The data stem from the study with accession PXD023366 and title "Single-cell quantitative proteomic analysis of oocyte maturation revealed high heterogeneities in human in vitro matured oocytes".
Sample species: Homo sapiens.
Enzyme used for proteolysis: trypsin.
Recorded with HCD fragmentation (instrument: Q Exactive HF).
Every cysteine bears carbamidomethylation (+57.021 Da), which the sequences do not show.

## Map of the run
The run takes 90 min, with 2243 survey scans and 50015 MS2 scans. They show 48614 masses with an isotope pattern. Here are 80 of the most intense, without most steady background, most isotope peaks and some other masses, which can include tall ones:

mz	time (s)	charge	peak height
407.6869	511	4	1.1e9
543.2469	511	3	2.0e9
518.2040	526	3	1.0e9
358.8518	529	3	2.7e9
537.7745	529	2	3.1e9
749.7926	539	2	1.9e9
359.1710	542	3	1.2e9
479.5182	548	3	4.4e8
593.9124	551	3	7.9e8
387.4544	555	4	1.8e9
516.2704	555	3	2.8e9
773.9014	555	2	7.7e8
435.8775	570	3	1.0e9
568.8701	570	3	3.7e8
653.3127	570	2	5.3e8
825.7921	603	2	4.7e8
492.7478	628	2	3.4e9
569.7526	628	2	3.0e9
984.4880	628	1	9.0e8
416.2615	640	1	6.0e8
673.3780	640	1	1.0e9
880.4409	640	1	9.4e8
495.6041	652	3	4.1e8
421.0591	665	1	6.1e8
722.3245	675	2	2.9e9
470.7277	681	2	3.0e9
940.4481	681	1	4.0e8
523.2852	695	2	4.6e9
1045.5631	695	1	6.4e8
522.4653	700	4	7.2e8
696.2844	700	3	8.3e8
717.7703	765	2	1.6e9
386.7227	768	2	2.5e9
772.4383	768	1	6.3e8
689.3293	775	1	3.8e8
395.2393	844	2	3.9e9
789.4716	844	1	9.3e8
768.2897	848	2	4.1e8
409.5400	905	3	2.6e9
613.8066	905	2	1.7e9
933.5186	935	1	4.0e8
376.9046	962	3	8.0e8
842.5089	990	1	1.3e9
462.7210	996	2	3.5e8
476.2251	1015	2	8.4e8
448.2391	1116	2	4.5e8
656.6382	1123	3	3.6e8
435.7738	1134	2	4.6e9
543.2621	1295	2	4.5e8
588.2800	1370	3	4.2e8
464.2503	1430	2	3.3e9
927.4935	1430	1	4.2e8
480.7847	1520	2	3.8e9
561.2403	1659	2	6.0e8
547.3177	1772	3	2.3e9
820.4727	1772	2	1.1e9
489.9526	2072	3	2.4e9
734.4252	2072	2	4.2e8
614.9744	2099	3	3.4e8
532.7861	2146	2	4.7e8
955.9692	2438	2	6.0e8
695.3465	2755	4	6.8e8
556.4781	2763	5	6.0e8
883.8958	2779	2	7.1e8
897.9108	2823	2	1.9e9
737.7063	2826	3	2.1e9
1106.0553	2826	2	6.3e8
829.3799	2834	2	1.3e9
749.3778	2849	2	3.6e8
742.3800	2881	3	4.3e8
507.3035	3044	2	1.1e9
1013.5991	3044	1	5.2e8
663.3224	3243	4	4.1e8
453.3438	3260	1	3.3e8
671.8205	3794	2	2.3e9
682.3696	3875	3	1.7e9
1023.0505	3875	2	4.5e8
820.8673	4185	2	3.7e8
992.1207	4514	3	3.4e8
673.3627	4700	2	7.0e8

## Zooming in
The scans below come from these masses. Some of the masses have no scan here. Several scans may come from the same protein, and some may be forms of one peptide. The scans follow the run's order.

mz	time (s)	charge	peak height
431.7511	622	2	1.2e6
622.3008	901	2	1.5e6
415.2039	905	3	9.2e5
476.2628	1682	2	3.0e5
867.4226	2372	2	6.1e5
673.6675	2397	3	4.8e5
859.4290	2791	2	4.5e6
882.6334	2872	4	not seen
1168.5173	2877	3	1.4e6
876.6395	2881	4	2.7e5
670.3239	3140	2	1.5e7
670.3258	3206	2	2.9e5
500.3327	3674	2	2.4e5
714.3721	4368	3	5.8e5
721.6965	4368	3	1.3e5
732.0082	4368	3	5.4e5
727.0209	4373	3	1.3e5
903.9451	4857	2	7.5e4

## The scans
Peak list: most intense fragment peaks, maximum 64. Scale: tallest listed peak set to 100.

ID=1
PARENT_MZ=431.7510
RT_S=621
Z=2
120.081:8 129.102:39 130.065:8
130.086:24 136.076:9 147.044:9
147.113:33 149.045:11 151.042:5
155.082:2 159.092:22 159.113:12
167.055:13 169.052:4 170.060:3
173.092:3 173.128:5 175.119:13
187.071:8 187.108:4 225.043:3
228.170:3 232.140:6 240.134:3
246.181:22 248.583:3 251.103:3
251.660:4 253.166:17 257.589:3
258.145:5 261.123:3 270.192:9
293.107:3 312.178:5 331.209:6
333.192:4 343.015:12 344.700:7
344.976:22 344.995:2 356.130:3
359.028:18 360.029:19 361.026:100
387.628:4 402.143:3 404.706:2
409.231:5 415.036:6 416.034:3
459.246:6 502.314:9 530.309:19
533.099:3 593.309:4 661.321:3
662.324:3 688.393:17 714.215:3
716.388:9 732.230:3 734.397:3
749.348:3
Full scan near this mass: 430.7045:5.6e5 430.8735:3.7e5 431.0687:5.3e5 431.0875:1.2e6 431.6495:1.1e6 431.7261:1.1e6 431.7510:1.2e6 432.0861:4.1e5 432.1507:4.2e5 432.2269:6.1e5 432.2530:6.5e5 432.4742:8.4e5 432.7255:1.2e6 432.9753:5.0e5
Plausible peptides:
  RLLM[+15.9949]GTR | 0.70
Protein: Lysine-specific demethylase 4E (KDM4E, B2RXH2), if the peptide is right
Assignments: b4 (530.31), b2-NH3 (253.17), b6 (688.39), y1 (175.12), b2 (270.19), b6++ (344.70), y3 (333.19), y5 (593.31)

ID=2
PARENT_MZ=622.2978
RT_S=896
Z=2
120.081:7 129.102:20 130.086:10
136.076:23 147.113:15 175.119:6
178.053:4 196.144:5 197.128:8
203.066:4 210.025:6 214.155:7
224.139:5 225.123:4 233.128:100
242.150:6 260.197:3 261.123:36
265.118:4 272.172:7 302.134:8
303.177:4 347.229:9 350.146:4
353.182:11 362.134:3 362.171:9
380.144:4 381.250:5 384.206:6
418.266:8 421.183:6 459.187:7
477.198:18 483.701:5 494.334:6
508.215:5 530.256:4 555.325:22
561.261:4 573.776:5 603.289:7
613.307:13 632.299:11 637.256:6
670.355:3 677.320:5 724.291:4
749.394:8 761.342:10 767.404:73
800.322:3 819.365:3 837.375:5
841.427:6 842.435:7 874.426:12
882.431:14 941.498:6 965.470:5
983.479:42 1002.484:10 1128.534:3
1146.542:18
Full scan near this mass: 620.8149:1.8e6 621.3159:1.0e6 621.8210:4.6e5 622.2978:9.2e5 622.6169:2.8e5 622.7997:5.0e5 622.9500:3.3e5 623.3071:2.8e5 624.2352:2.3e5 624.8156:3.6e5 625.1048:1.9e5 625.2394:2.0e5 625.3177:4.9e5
Plausible peptides:
  PYTDPDHASLK | 0.90
Protein: Presequence protease, mitochondrial (PITRM1, Q5JRX3)
Assignments: a2 (233.13), y7 (767.40), y9 (983.48), b2 (261.12), imm. Y (136.08), y5 (555.33), y1-H2O (129.10), y10 (1146.54), b4 (477.20), y1 (147.11), y8 (882.43), y1-NH3 (130.09), b3 (362.17), y3 (347.23), y7-H2O (749.39), y4 (418.27), b4-H2O (459.19), int(PDHA) (421.18), y7++ (384.21), b9-H2O++ (483.70), y10++ (573.78), int(PDHAS) (508.22), y9-H2O (965.47), int(PDH) (350.15), int(YTD) (380.14), int(YT) (265.12), y2 (260.20), y6 (670.36), y10-H2O (1128.53), int(YTD-H2O) (362.13)

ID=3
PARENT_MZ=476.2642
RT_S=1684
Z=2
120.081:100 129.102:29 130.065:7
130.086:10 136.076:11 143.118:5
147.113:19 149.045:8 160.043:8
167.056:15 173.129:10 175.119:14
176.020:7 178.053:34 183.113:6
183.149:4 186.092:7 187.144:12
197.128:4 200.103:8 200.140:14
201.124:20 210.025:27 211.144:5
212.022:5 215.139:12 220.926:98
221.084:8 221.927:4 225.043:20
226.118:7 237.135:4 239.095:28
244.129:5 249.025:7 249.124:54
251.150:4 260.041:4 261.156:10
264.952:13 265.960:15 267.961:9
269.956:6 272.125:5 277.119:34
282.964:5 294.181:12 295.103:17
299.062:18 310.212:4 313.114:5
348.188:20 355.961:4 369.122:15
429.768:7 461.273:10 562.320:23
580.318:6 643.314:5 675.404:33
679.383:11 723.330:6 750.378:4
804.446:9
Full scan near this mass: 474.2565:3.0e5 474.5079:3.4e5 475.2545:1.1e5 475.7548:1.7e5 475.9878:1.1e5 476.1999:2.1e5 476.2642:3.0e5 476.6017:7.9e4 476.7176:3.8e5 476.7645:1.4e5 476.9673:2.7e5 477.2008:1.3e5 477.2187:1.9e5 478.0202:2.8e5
Plausible peptides:
  FEITLSNK | 0.99
Protein: Ras GTPase-activating protein 1 (RASA1, P20936)
Assignments: imm. F (120.08), a2 (249.12), b2 (277.12), y6 (675.40), y1-H2O (129.10), y5 (562.32), y3 (348.19), y1 (147.11), y2 (261.16), y1-NH3 (130.09), y4 (461.27), y7 (804.45), y2-NH3 (244.13)

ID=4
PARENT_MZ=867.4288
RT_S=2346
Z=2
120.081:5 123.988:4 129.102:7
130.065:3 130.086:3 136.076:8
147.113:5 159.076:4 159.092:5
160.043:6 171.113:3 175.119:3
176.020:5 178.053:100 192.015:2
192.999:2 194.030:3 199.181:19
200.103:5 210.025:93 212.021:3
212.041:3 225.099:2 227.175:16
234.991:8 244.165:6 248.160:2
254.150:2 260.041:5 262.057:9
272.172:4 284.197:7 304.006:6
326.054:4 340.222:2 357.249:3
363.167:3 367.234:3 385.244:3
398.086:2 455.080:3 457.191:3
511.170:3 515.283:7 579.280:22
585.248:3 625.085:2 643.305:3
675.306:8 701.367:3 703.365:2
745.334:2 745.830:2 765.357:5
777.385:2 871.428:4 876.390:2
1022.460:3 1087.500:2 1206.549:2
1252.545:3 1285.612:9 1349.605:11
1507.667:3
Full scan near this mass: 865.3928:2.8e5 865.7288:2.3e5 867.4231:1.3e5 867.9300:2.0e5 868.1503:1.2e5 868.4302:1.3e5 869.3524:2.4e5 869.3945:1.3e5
Plausible peptides:
  LLGTPTEEQWPSM[+15.9949]TK | 0.99
Protein: Cyclin-dependent kinase 5 (CDK5, Q00535)
Assignments: y5 (579.28), a2 (199.18), b2 (227.18), y11 (1349.61), y11-CH4SO (1285.61), y11++ (675.31), y1-H2O (129.10), y5-CH4SO (515.28), b3 (284.20), y6 (765.36), imm. W (159.09), y1 (147.11), b4 (385.24), b4-H2O (367.23), y1-NH3 (130.09), a4 (357.25), int(PTEE) (457.19), y11-CH4SO++ (643.31), y10 (1252.55), y8 (1022.46), y13 (1507.67), int(PTEEQ) (585.25), y7-NH3 (876.39), y9-CH4SO (1087.50), y13-NH3++ (745.83), y13-H2O++ (745.33), y2 (248.16)

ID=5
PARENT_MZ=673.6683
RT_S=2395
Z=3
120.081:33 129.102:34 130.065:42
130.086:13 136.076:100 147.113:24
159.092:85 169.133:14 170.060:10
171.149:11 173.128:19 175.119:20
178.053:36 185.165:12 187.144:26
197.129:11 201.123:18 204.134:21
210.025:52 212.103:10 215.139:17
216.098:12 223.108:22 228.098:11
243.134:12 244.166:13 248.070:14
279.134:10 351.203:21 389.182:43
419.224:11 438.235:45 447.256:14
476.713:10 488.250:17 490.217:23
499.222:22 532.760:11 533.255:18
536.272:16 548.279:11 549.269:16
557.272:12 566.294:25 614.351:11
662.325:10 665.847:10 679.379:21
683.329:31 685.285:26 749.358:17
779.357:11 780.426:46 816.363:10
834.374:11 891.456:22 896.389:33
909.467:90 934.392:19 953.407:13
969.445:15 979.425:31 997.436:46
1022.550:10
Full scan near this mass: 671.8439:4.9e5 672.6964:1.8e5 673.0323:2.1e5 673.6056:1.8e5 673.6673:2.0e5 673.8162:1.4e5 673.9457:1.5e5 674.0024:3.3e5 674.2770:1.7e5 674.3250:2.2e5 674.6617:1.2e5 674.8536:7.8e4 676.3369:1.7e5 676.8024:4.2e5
Plausible peptides:
  YSYRDPNTIETLQSFGK | 0.99
Protein: Presequence protease, mitochondrial (PITRM1, Q5JRX3)
Assignments: imm. Y (136.08), y8 (909.47), y7 (780.43), b8 (997.44), y4 (438.24), y1-H2O (129.10), b7 (896.39), imm. F (120.08), b8-H2O (979.43), int(TI-CO) (187.14), y5 (566.29), y1 (147.11), b8-H2O++ (490.22), b8++ (499.22), y8-H2O (891.46), a2 (223.11), y6 (679.38), y2 (204.13), y3 (351.20), int(TI) (215.14), y5-NH3 (549.27), a8 (969.45), y1-NH3 (130.09), int(NT) (216.10), int(IE) (243.13), y5-H2O (548.28), int(TI-H2O) (197.13), int(PN) (212.10), y9 (1022.55)

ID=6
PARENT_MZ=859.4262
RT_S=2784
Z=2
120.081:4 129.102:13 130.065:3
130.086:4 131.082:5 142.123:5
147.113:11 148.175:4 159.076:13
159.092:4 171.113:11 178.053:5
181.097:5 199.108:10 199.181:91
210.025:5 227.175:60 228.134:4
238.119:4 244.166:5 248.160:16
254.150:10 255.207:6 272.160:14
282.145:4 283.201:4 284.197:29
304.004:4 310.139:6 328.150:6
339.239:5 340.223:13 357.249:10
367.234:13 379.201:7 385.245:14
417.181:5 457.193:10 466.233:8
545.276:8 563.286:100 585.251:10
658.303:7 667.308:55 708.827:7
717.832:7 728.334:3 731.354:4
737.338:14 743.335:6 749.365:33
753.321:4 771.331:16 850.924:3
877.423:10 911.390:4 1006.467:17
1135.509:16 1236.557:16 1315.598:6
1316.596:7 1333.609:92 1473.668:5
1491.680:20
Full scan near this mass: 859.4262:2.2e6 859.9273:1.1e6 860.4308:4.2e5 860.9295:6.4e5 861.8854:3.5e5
Compared with scan 4, this peptide measures about 16.01 Da lighter. Recurring here: that scan's b2, b3, b4, y1 and y2. Moved by the same mass: scan 4's y5 to 563.29, y6 to 749.37, y8 to 1006.47, y10 to 1236.56, y11 to 1333.61.
Plausible peptides:
  LLGTPTEEQWPSMTK | 0.99
Protein: Cyclin-dependent kinase 5 (CDK5, Q00535)
Assignments: y5 (563.29), y11 (1333.61), a2 (199.18), b2 (227.18), y11++ (667.31), y6 (749.37), b3 (284.20), y13 (1491.68), y8 (1006.47), y9 (1135.51), int(PTEEQW) (771.33), y2 (248.16), y10 (1236.56), y13-H2O++ (737.34), int(LGT) (272.16), b4 (385.25), int(GT) (159.08), b4-H2O (367.23), y1-H2O (129.10), int(LG) (171.11), y1 (147.11), int(LGT-H2O) (254.15), int(PTEEQ) (585.25), y7 (877.42), int(TP) (199.11), int(PTEE) (457.19), a4 (357.25), y4 (466.23), y5-H2O (545.28), y3 (379.20), y12++ (717.83), y12-H2O++ (708.83), y11-H2O++ (658.30), y11-H2O 13C (1316.60), y11-H2O (1315.60), int(PTE-H2O) (310.14), int(PTE) (328.15), int(PSMT) (417.18), int(GT-CO) (131.08), int(TP-H2O) (181.10), y13-H2O (1473.67), y1-NH3 (130.09), imm. W (159.09), y6-H2O (731.35)

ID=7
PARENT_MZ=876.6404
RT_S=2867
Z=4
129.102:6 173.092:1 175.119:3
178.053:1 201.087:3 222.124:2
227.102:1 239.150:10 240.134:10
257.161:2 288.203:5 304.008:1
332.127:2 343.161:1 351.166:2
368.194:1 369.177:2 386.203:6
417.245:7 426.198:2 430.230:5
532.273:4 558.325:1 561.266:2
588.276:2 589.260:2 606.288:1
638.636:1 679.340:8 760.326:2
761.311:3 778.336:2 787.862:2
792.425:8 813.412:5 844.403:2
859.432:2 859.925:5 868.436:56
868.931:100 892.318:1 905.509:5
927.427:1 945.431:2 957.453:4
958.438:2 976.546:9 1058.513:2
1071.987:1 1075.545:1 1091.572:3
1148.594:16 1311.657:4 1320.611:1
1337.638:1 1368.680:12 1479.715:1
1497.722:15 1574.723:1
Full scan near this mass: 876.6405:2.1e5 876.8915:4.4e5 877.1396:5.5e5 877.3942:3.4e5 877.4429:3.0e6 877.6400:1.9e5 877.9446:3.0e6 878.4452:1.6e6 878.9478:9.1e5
Plausible peptides:
  AEMMEDGQVQEIDNPELGDAEEDSELAKPGEK | 0.90
Protein: NACHT, LRR and PYD domains-containing protein 7 (NLRP7, Q8WX94)
Assignments: y1-H2O (129.10), y4 (430.23), y18++ (957.45), b2 (201.09), b3 (332.13), y15++ (787.86), y16++ (844.40), a2 (173.09), y5 (558.33), y20++ (1071.99), y18+++ (638.64), y17+++ (606.29), y15 (1574.72), b8 (892.32)
Probable co-eluting peptide: QKEGYGDALLFDELR (2+), giving y1 (175.12), b2 (257.16), y2 (288.20), b3 (386.20), y3 (417.25), y4 (532.27), y5 (679.34), b7 (778.34), y6 (792.43), y7 (905.51), y8 (976.55), b10 (1075.55), y9 (1091.57), y10 (1148.59), y11 (1311.66), b12 (1337.64), y12 (1368.68), y13 (1497.72)

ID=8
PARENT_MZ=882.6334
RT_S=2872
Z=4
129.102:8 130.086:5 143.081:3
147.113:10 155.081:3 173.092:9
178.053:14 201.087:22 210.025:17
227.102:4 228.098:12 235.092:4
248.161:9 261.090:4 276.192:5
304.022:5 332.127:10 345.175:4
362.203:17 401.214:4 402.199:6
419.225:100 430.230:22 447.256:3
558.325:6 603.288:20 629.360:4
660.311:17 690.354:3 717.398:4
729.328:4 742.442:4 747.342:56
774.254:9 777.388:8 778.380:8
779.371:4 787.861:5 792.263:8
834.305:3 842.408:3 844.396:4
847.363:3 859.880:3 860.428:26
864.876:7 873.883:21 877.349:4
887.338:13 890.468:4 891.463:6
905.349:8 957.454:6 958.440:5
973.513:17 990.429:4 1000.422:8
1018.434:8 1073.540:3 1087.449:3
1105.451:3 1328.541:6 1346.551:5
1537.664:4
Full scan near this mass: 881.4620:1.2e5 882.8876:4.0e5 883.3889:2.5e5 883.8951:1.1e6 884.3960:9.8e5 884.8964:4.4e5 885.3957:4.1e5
Plausible peptides:
  AEMMEDGQVQEIDNPELGDAEEDSELAKPGEK + an aluminium ion in place of three protons (+23.958 Da) (site open) | 0.40
Protein: NACHT, LRR and PYD domains-containing protein 7 (NLRP7, Q8WX94), if the peptide is right
Assignments: y4 (430.23), b2 (201.09), b3 (332.13), y1 (147.11), a2 (173.09), y1-H2O (129.10), y18++ (957.45), y5 (558.33), y15++ (787.86), y1-NH3 (130.09), y16++ (844.40), y6 (629.36), y7 (742.44), y10 (1073.54)

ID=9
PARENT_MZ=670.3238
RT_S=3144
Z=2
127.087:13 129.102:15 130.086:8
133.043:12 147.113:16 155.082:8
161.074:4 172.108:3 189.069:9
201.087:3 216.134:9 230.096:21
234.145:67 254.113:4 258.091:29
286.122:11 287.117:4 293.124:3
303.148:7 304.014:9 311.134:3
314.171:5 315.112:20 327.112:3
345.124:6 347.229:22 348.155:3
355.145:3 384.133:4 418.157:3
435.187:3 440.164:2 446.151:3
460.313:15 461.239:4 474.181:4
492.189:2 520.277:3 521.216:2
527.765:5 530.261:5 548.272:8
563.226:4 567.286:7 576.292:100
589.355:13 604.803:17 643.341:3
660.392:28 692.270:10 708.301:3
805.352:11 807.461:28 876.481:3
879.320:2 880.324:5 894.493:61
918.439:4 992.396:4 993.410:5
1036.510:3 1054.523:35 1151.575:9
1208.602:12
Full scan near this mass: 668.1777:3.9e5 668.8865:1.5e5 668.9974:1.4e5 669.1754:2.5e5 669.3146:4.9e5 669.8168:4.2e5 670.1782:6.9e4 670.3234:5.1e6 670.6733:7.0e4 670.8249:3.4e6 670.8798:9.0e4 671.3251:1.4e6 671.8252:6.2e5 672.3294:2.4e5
Plausible peptides:
  MGPCSFAELISK | 0.99
Protein: NACHT, LRR and PYD domains-containing protein 7 (NLRP7, Q8WX94)
Assignments: y10++ (576.29), y2 (234.15), y8 (894.49), y9 (1054.52), int(PC) (258.09), y6 (660.39), y7 (807.46), y3 (347.23), int(PC-CO) (230.10), int(GPC) (315.11), y11++ (604.80), y1 (147.11), y1-H2O (129.10), y4 (460.31), y5 (589.36), int(GP-CO) (127.09), y11 (1208.60), imm. C(cam) (133.04), b3 (286.12), int(PCSFAE) (692.27), y2-H2O (216.13), b2 (189.07), y10 (1151.58), int(GP) (155.08), y1-NH3 (130.09), y10-H2O++ (567.29), int(PCS) (345.12), b8 (880.32), y9++ (527.77), int(AEL) (314.17), b9 (993.41), a2 (161.07), int(PCSFA) (563.23), int(FAEL) (461.24), a4 (418.16), y8-H2O (876.48), b4 (446.15), int(SFAE) (435.19), int(FAE) (348.16), int(AE) (201.09), int(PCS-H2O) (327.11), y9-H2O (1036.51), int(PCSF) (492.19)

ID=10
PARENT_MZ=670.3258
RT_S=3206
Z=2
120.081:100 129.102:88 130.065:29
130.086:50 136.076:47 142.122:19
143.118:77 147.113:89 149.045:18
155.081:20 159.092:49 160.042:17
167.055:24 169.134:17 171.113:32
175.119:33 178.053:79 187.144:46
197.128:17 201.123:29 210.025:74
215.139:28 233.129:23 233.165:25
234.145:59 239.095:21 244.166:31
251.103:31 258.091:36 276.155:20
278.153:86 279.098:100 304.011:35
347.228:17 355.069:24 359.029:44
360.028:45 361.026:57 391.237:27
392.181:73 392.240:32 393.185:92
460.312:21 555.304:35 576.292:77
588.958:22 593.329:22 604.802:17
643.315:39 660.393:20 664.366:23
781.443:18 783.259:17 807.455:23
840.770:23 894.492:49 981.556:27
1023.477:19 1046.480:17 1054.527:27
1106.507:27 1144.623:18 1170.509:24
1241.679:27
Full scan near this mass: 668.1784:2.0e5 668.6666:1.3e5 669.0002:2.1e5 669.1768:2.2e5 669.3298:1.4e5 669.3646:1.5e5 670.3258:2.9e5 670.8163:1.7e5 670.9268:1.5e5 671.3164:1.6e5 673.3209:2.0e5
The same precursor as scan 9. Recurring here: that scan's y3, y4, y6, y7, y8, y9, y10++ and y11++.
Plausible peptides:
  MGPCSFAELISK | 0.99
Protein: NACHT, LRR and PYD domains-containing protein 7 (NLRP7, Q8WX94)
Assignments: imm. F (120.08), y1 (147.11), y1-H2O (129.10), y10++ (576.29), y2 (234.15), y1-NH3 (130.09), y8 (894.49), b10 (1106.51), y9 (1054.53), y7 (807.46), y4 (460.31), y6 (660.39), y11++ (604.80), y3 (347.23)

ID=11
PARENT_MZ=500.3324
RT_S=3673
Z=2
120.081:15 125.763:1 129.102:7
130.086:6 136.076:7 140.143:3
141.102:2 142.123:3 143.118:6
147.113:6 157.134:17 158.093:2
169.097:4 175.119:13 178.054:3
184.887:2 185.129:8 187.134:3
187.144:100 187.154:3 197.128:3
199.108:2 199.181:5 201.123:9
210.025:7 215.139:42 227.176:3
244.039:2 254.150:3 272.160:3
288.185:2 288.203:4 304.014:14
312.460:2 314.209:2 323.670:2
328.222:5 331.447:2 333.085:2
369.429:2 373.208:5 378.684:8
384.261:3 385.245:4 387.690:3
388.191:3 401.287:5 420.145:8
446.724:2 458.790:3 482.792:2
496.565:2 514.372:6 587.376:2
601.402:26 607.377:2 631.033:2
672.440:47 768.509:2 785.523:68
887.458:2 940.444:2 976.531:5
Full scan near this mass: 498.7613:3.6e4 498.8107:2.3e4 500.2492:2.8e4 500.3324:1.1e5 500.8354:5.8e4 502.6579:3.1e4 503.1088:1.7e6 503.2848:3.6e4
Plausible peptides:
  TLLASILLR | 0.99
Protein: Ras GTPase-activating protein 1 (RASA1, P20936)
Assignments: a2 (187.14), y7 (785.52), y6 (672.44), b2 (215.14), y5 (601.40), int(LA-CO) (157.13), y1 (175.12), int(SI) (201.12), int(LA) (185.13), y4 (514.37), b3 (328.22), y3 (401.29), int(LL-CO) (199.18), y2 (288.20), int(LLAS) (385.25), int(LL) (227.18), y3-NH3 (384.26), int(LAS-H2O) (254.15), int(LAS) (272.16), b2-H2O (197.13), int(SIL) (314.21), y1-NH3 (158.09)

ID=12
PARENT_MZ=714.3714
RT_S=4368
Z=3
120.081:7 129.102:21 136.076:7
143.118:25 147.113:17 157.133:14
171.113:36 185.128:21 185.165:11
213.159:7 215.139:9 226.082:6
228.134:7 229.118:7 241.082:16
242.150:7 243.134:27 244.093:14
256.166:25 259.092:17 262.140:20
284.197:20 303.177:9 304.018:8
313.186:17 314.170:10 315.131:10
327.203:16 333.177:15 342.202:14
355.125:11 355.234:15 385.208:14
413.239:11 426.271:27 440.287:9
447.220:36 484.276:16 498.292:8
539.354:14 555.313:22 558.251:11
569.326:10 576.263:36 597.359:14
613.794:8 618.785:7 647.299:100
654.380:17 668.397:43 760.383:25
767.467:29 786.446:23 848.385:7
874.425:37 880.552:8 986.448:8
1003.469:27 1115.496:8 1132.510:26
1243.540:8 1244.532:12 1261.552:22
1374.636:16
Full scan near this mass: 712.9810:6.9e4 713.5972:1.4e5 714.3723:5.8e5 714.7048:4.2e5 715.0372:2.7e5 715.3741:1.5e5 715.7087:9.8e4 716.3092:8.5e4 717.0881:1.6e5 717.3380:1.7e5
Plausible peptides:
  VAIAALEVLEEENLAENADK | 0.99
Protein: Ornithine aminotransferase, mitochondrial (OAT, P04181)
Assignments: y6 (647.30), b7 (668.40), y8 (874.43), b2 (171.11), y4 (447.22), y5 (576.26), b8 (767.47), b5 (426.27), y9 (1003.47), int(LE) (243.13), y10 (1132.51), a2 (143.12), int(AIA) (256.17), y7 (760.38), y11 (1261.55), int(AI) (185.13), y1-H2O (129.10), b3 (284.20), y2 (262.14), int(EE) (259.09), y1 (147.11), y12 (1374.64), int(AIAA) (327.20), int(EE-H2O) (241.08), b4 (355.23), y3 (333.18), int(EN) (244.09), int(AI-CO) (157.13), int(LEV) (342.20), b6 (539.35), int(AALE) (385.21), y11-NH3 (1244.53), y5-H2O (558.25), int(VL-CO) (185.17), int(ALEV) (413.24), int(AEN) (315.13), int(ALE) (314.17), int(LE-CO) (215.14), y11-H2O (1243.54), b9 (880.55), y9-NH3 (986.45), int(NL) (228.13), int(VL) (213.16), int(EV) (229.12), int(EN-H2O) (226.08)

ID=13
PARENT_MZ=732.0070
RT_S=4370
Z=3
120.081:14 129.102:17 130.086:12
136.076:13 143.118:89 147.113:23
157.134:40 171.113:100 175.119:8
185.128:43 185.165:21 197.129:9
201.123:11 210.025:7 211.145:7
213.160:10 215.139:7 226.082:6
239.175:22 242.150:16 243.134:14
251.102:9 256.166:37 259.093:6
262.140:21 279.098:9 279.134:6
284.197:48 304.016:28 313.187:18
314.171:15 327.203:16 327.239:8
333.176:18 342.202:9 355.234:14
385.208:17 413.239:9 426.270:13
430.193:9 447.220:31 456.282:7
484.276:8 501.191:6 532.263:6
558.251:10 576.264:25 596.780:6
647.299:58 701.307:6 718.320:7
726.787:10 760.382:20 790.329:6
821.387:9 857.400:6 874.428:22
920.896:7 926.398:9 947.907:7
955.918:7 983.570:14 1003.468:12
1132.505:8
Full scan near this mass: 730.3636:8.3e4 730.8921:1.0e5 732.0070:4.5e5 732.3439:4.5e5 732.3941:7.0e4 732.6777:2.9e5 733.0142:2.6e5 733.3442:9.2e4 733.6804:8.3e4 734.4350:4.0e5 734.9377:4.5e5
Compared with scan 12, the neutral mass is about 52.91 Da heavier. The peaks in common include that scan's y3, y4, y5, y6, y7, y8, y9 and y10.
Plausible peptides:
  VAIAALEVLEEENLAENADK, carrying an iron(III) ion in place of three protons (+52.911 Da) at an undetermined site | 0.90
Protein: Ornithine aminotransferase, mitochondrial (OAT, P04181)
Assignments: b2 (171.11), a2 (143.12), y6 (647.30), b3 (284.20), int(AI) (185.13), int(AI-CO) (157.13), int(AIA) (256.17), y4 (447.22), y5 (576.26), y1 (147.11), y8 (874.43), int(VL-CO) (185.17), y2 (262.14), y7 (760.38), y3 (333.18), y1-H2O (129.10), int(AIAA) (327.20), int(LAE) (314.17), b4 (355.23), int(LE) (243.13), b5 (426.27), y1-NH3 (130.09), y9 (1003.47), y5-H2O (558.25), int(VL) (213.16), y4-NH3 (430.19), int(VLE) (342.20), y10 (1132.51), a4 (327.24), int(LE-CO) (215.14), y17++ (955.92), int(EE) (259.09), y8-NH3 (857.40)

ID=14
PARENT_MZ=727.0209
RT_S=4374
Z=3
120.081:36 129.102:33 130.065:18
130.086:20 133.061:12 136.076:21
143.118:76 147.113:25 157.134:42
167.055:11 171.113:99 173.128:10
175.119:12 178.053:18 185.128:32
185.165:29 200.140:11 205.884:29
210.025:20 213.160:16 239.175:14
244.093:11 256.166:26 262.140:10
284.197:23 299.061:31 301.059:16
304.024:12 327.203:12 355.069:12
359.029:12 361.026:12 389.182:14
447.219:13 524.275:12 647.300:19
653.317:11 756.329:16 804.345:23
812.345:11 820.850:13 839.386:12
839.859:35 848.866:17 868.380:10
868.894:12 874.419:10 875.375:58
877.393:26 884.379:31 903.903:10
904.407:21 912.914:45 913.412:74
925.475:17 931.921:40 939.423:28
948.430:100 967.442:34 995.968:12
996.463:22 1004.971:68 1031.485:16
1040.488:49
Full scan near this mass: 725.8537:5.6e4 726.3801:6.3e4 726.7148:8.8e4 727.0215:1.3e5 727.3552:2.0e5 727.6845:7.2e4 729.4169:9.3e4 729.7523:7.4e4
Relative to scan 12, the neutral mass is about 37.95 Da heavier. Shared peaks include that scan's b2, b3, y1, y2, y4, y6 and y8.
Plausible peptides:
  VAIAALEVLEEENLAENADK + a calcium ion in place of two protons (+37.947 Da) (site open) | 0.90
Protein: Ornithine aminotransferase, mitochondrial (OAT, P04181)
Assignments: y17++ (948.43), b2 (171.11), a2 (143.12), y16++ 13C (913.41), y18++ (1004.97), y19++ (1040.49), y16++ (912.91), int(AI-CO) (157.13), y1-H2O (129.10), int(AI) (185.13), int(VL-CO) (185.17), y17-H2O++ (939.42), int(AIA) (256.17), y15++ (877.39), y1 (147.11), b3 (284.20), y18-NH3++ (996.46), y16-H2O++ 13C (904.41), y1-NH3 (130.09), y6 (647.30), int(VL) (213.16), y13++ (756.33), y19-H2O++ (1031.49), y4 (447.22), y14++ (820.85), int(AIAA) (327.20), y18-H2O++ (995.97), int(EN) (244.09), y14-NH3++ (812.35), y8 (874.42), y2 (262.14), y16-H2O++ (903.90), y15-H2O++ (868.38)

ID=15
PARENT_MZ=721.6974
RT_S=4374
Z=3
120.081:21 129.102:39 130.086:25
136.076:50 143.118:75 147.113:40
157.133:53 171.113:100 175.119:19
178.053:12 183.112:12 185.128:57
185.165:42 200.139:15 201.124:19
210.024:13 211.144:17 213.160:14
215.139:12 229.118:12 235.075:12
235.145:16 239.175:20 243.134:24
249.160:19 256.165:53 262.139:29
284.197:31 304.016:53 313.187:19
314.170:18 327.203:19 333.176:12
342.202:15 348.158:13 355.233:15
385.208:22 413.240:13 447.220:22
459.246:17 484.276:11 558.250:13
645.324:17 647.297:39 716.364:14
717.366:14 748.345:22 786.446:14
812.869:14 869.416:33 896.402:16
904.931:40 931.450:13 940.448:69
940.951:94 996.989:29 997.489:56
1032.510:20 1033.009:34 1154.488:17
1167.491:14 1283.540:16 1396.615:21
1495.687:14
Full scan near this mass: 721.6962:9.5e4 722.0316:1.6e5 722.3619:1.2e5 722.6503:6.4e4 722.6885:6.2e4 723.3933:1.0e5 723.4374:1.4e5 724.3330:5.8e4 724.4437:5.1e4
Compared with scan 12, the neutral mass is about 21.98 Da heavier. Recurring here: that scan's b2, b3, b4, y1, y2, y3, y4 and y6. Moved by the same mass: that scan's y10 to 1154.49, y11 to 1283.54, y12 to 1396.62.
Plausible peptides:
  VAIAALEVLEEENLAENADK, carrying a sodium ion in place of a proton (+21.982 Da) at an undetermined site | 0.90
Protein: Ornithine aminotransferase, mitochondrial (OAT, P04181)
Assignments: b2 (171.11), y17++ 13C (940.95), a2 (143.12), y17++ (940.45), int(AI) (185.13), y18++ 13C (997.49), int(AIA) (256.17), int(AI-CO) (157.13), int(VL-CO) (185.17), y1 (147.11), y16++ (904.93), y1-H2O (129.10), y6 (647.30), y19++ 13C (1033.01), y15++ (869.42), b3 (284.20), y18++ (996.99), y2 (262.14), y1-NH3 (130.09), int(LE) (243.13), y13++ (748.35), y4 (447.22), int(AALE) (385.21), y12 (1396.62), y19++ (1032.51), int(AIAA) (327.20), int(EV-CO) (201.12), int(ALE) (314.17), y10 (1154.49), y11 (1283.54), b4 (355.23), int(LEV) (342.20), y14++ (812.87), int(VL) (213.16), y13 (1495.69), y5-H2O (558.25), y17-H2O++ (931.45), int(ALEV) (413.24), y3 (333.18), int(EV) (229.12), int(LE-CO) (215.14)

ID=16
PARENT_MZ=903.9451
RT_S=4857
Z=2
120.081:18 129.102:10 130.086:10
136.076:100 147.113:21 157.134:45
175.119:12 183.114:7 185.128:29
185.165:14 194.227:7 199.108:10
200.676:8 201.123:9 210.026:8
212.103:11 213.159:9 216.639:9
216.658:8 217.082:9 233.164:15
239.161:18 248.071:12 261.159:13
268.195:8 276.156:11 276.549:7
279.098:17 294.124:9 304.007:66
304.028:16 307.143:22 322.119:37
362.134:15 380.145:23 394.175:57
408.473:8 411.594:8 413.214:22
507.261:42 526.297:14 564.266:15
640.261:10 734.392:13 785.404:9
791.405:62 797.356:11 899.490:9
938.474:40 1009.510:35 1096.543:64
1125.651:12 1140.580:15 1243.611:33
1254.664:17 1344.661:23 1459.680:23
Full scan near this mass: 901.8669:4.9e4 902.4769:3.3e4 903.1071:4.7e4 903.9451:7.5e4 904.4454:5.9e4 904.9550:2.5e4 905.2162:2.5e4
Plausible peptides:
  ALYDTFSAFGNILSCK | 0.99
Protein: Polyadenylate-binding protein 4 (PABPC4, Q13310) (or a close relative)
Assignments: imm. Y (136.08), y10 (1096.54), y7 (791.41), y3 (394.18), a2 (157.13), y4 (507.26), y8 (938.47), y9 (1009.51), y11 (1243.61), b2 (185.13), int(YDT) (380.15), y12 (1344.66), y13 (1459.68), y2 (307.14), y1 (147.11), imm. F (120.08), int(YD) (279.10), b5 (564.27), int(YDT-H2O) (362.13), y6 (734.39), int(SC) (248.07), y1-NH3 (130.09), y1-H2O (129.10), int(LS) (201.12), int(DT) (217.08), int(LS-H2O) (183.11)

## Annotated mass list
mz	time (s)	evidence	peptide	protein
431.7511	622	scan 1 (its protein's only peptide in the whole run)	RLLM[+15.9949]GTR (uncertain)	KDM4E, if the peptide is right (rests on one peptide)
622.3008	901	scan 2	PYTDPDHASLK	PITRM1
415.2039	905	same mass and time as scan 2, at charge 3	PYTDPDHASLK	PITRM1
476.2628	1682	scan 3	FEITLSNK	RASA1
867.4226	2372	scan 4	LLGTPTEEQWPSM[+15.9949]TK	CDK5
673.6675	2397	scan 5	YSYRDPNTIETLQSFGK	PITRM1
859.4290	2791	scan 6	LLGTPTEEQWPSMTK	CDK5
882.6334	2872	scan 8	AEMMEDGQVQEIDNPELGDAEEDSELAKPGEK with an aluminium ion in place of three protons (+23.958 Da); the site is not settled (only a guess)	NLRP7, if the peptide is right
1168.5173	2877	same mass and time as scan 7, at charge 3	AEMMEDGQVQEIDNPELGDAEEDSELAKPGEK	NLRP7
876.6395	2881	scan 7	AEMMEDGQVQEIDNPELGDAEEDSELAKPGEK	NLRP7
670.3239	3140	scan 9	MGPCSFAELISK	NLRP7
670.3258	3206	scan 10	MGPCSFAELISK	NLRP7
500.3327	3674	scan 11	TLLASILLR	RASA1
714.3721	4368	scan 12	VAIAALEVLEEENLAENADK	OAT
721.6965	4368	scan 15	VAIAALEVLEEENLAENADK, carrying a sodium ion in place of a proton (+21.982 Da) at an undetermined site	OAT
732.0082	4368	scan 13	VAIAALEVLEEENLAENADK, carrying an iron(III) ion in place of three protons (+52.911 Da) at an undetermined site	OAT
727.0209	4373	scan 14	VAIAALEVLEEENLAENADK and a calcium ion in place of two protons (+37.947 Da), position not fixed by the fragments	OAT
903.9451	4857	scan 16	ALYDTFSAFGNILSCK	PABPC4 (or a close relative)

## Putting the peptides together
- Scans 2 and 5: 2 peptides of Presequence protease, mitochondrial (PITRM1, Q5JRX3). These scans cover residues 874-884 and 921-937 of its 1037 residues.
- Scans 3 and 11: 2 peptides of Ras GTPase-activating protein 1 (RASA1, P20936). These scans cover residues 654-661 and 750-758 of its 1047 residues.
- Scans 7, 9 and 10: 2 peptides of NACHT, LRR and PYD domains-containing protein 7 (NLRP7, Q8WX94). These scans cover residues 89-120 and 218-229 of its 980 residues. Scan 8 may belong here too.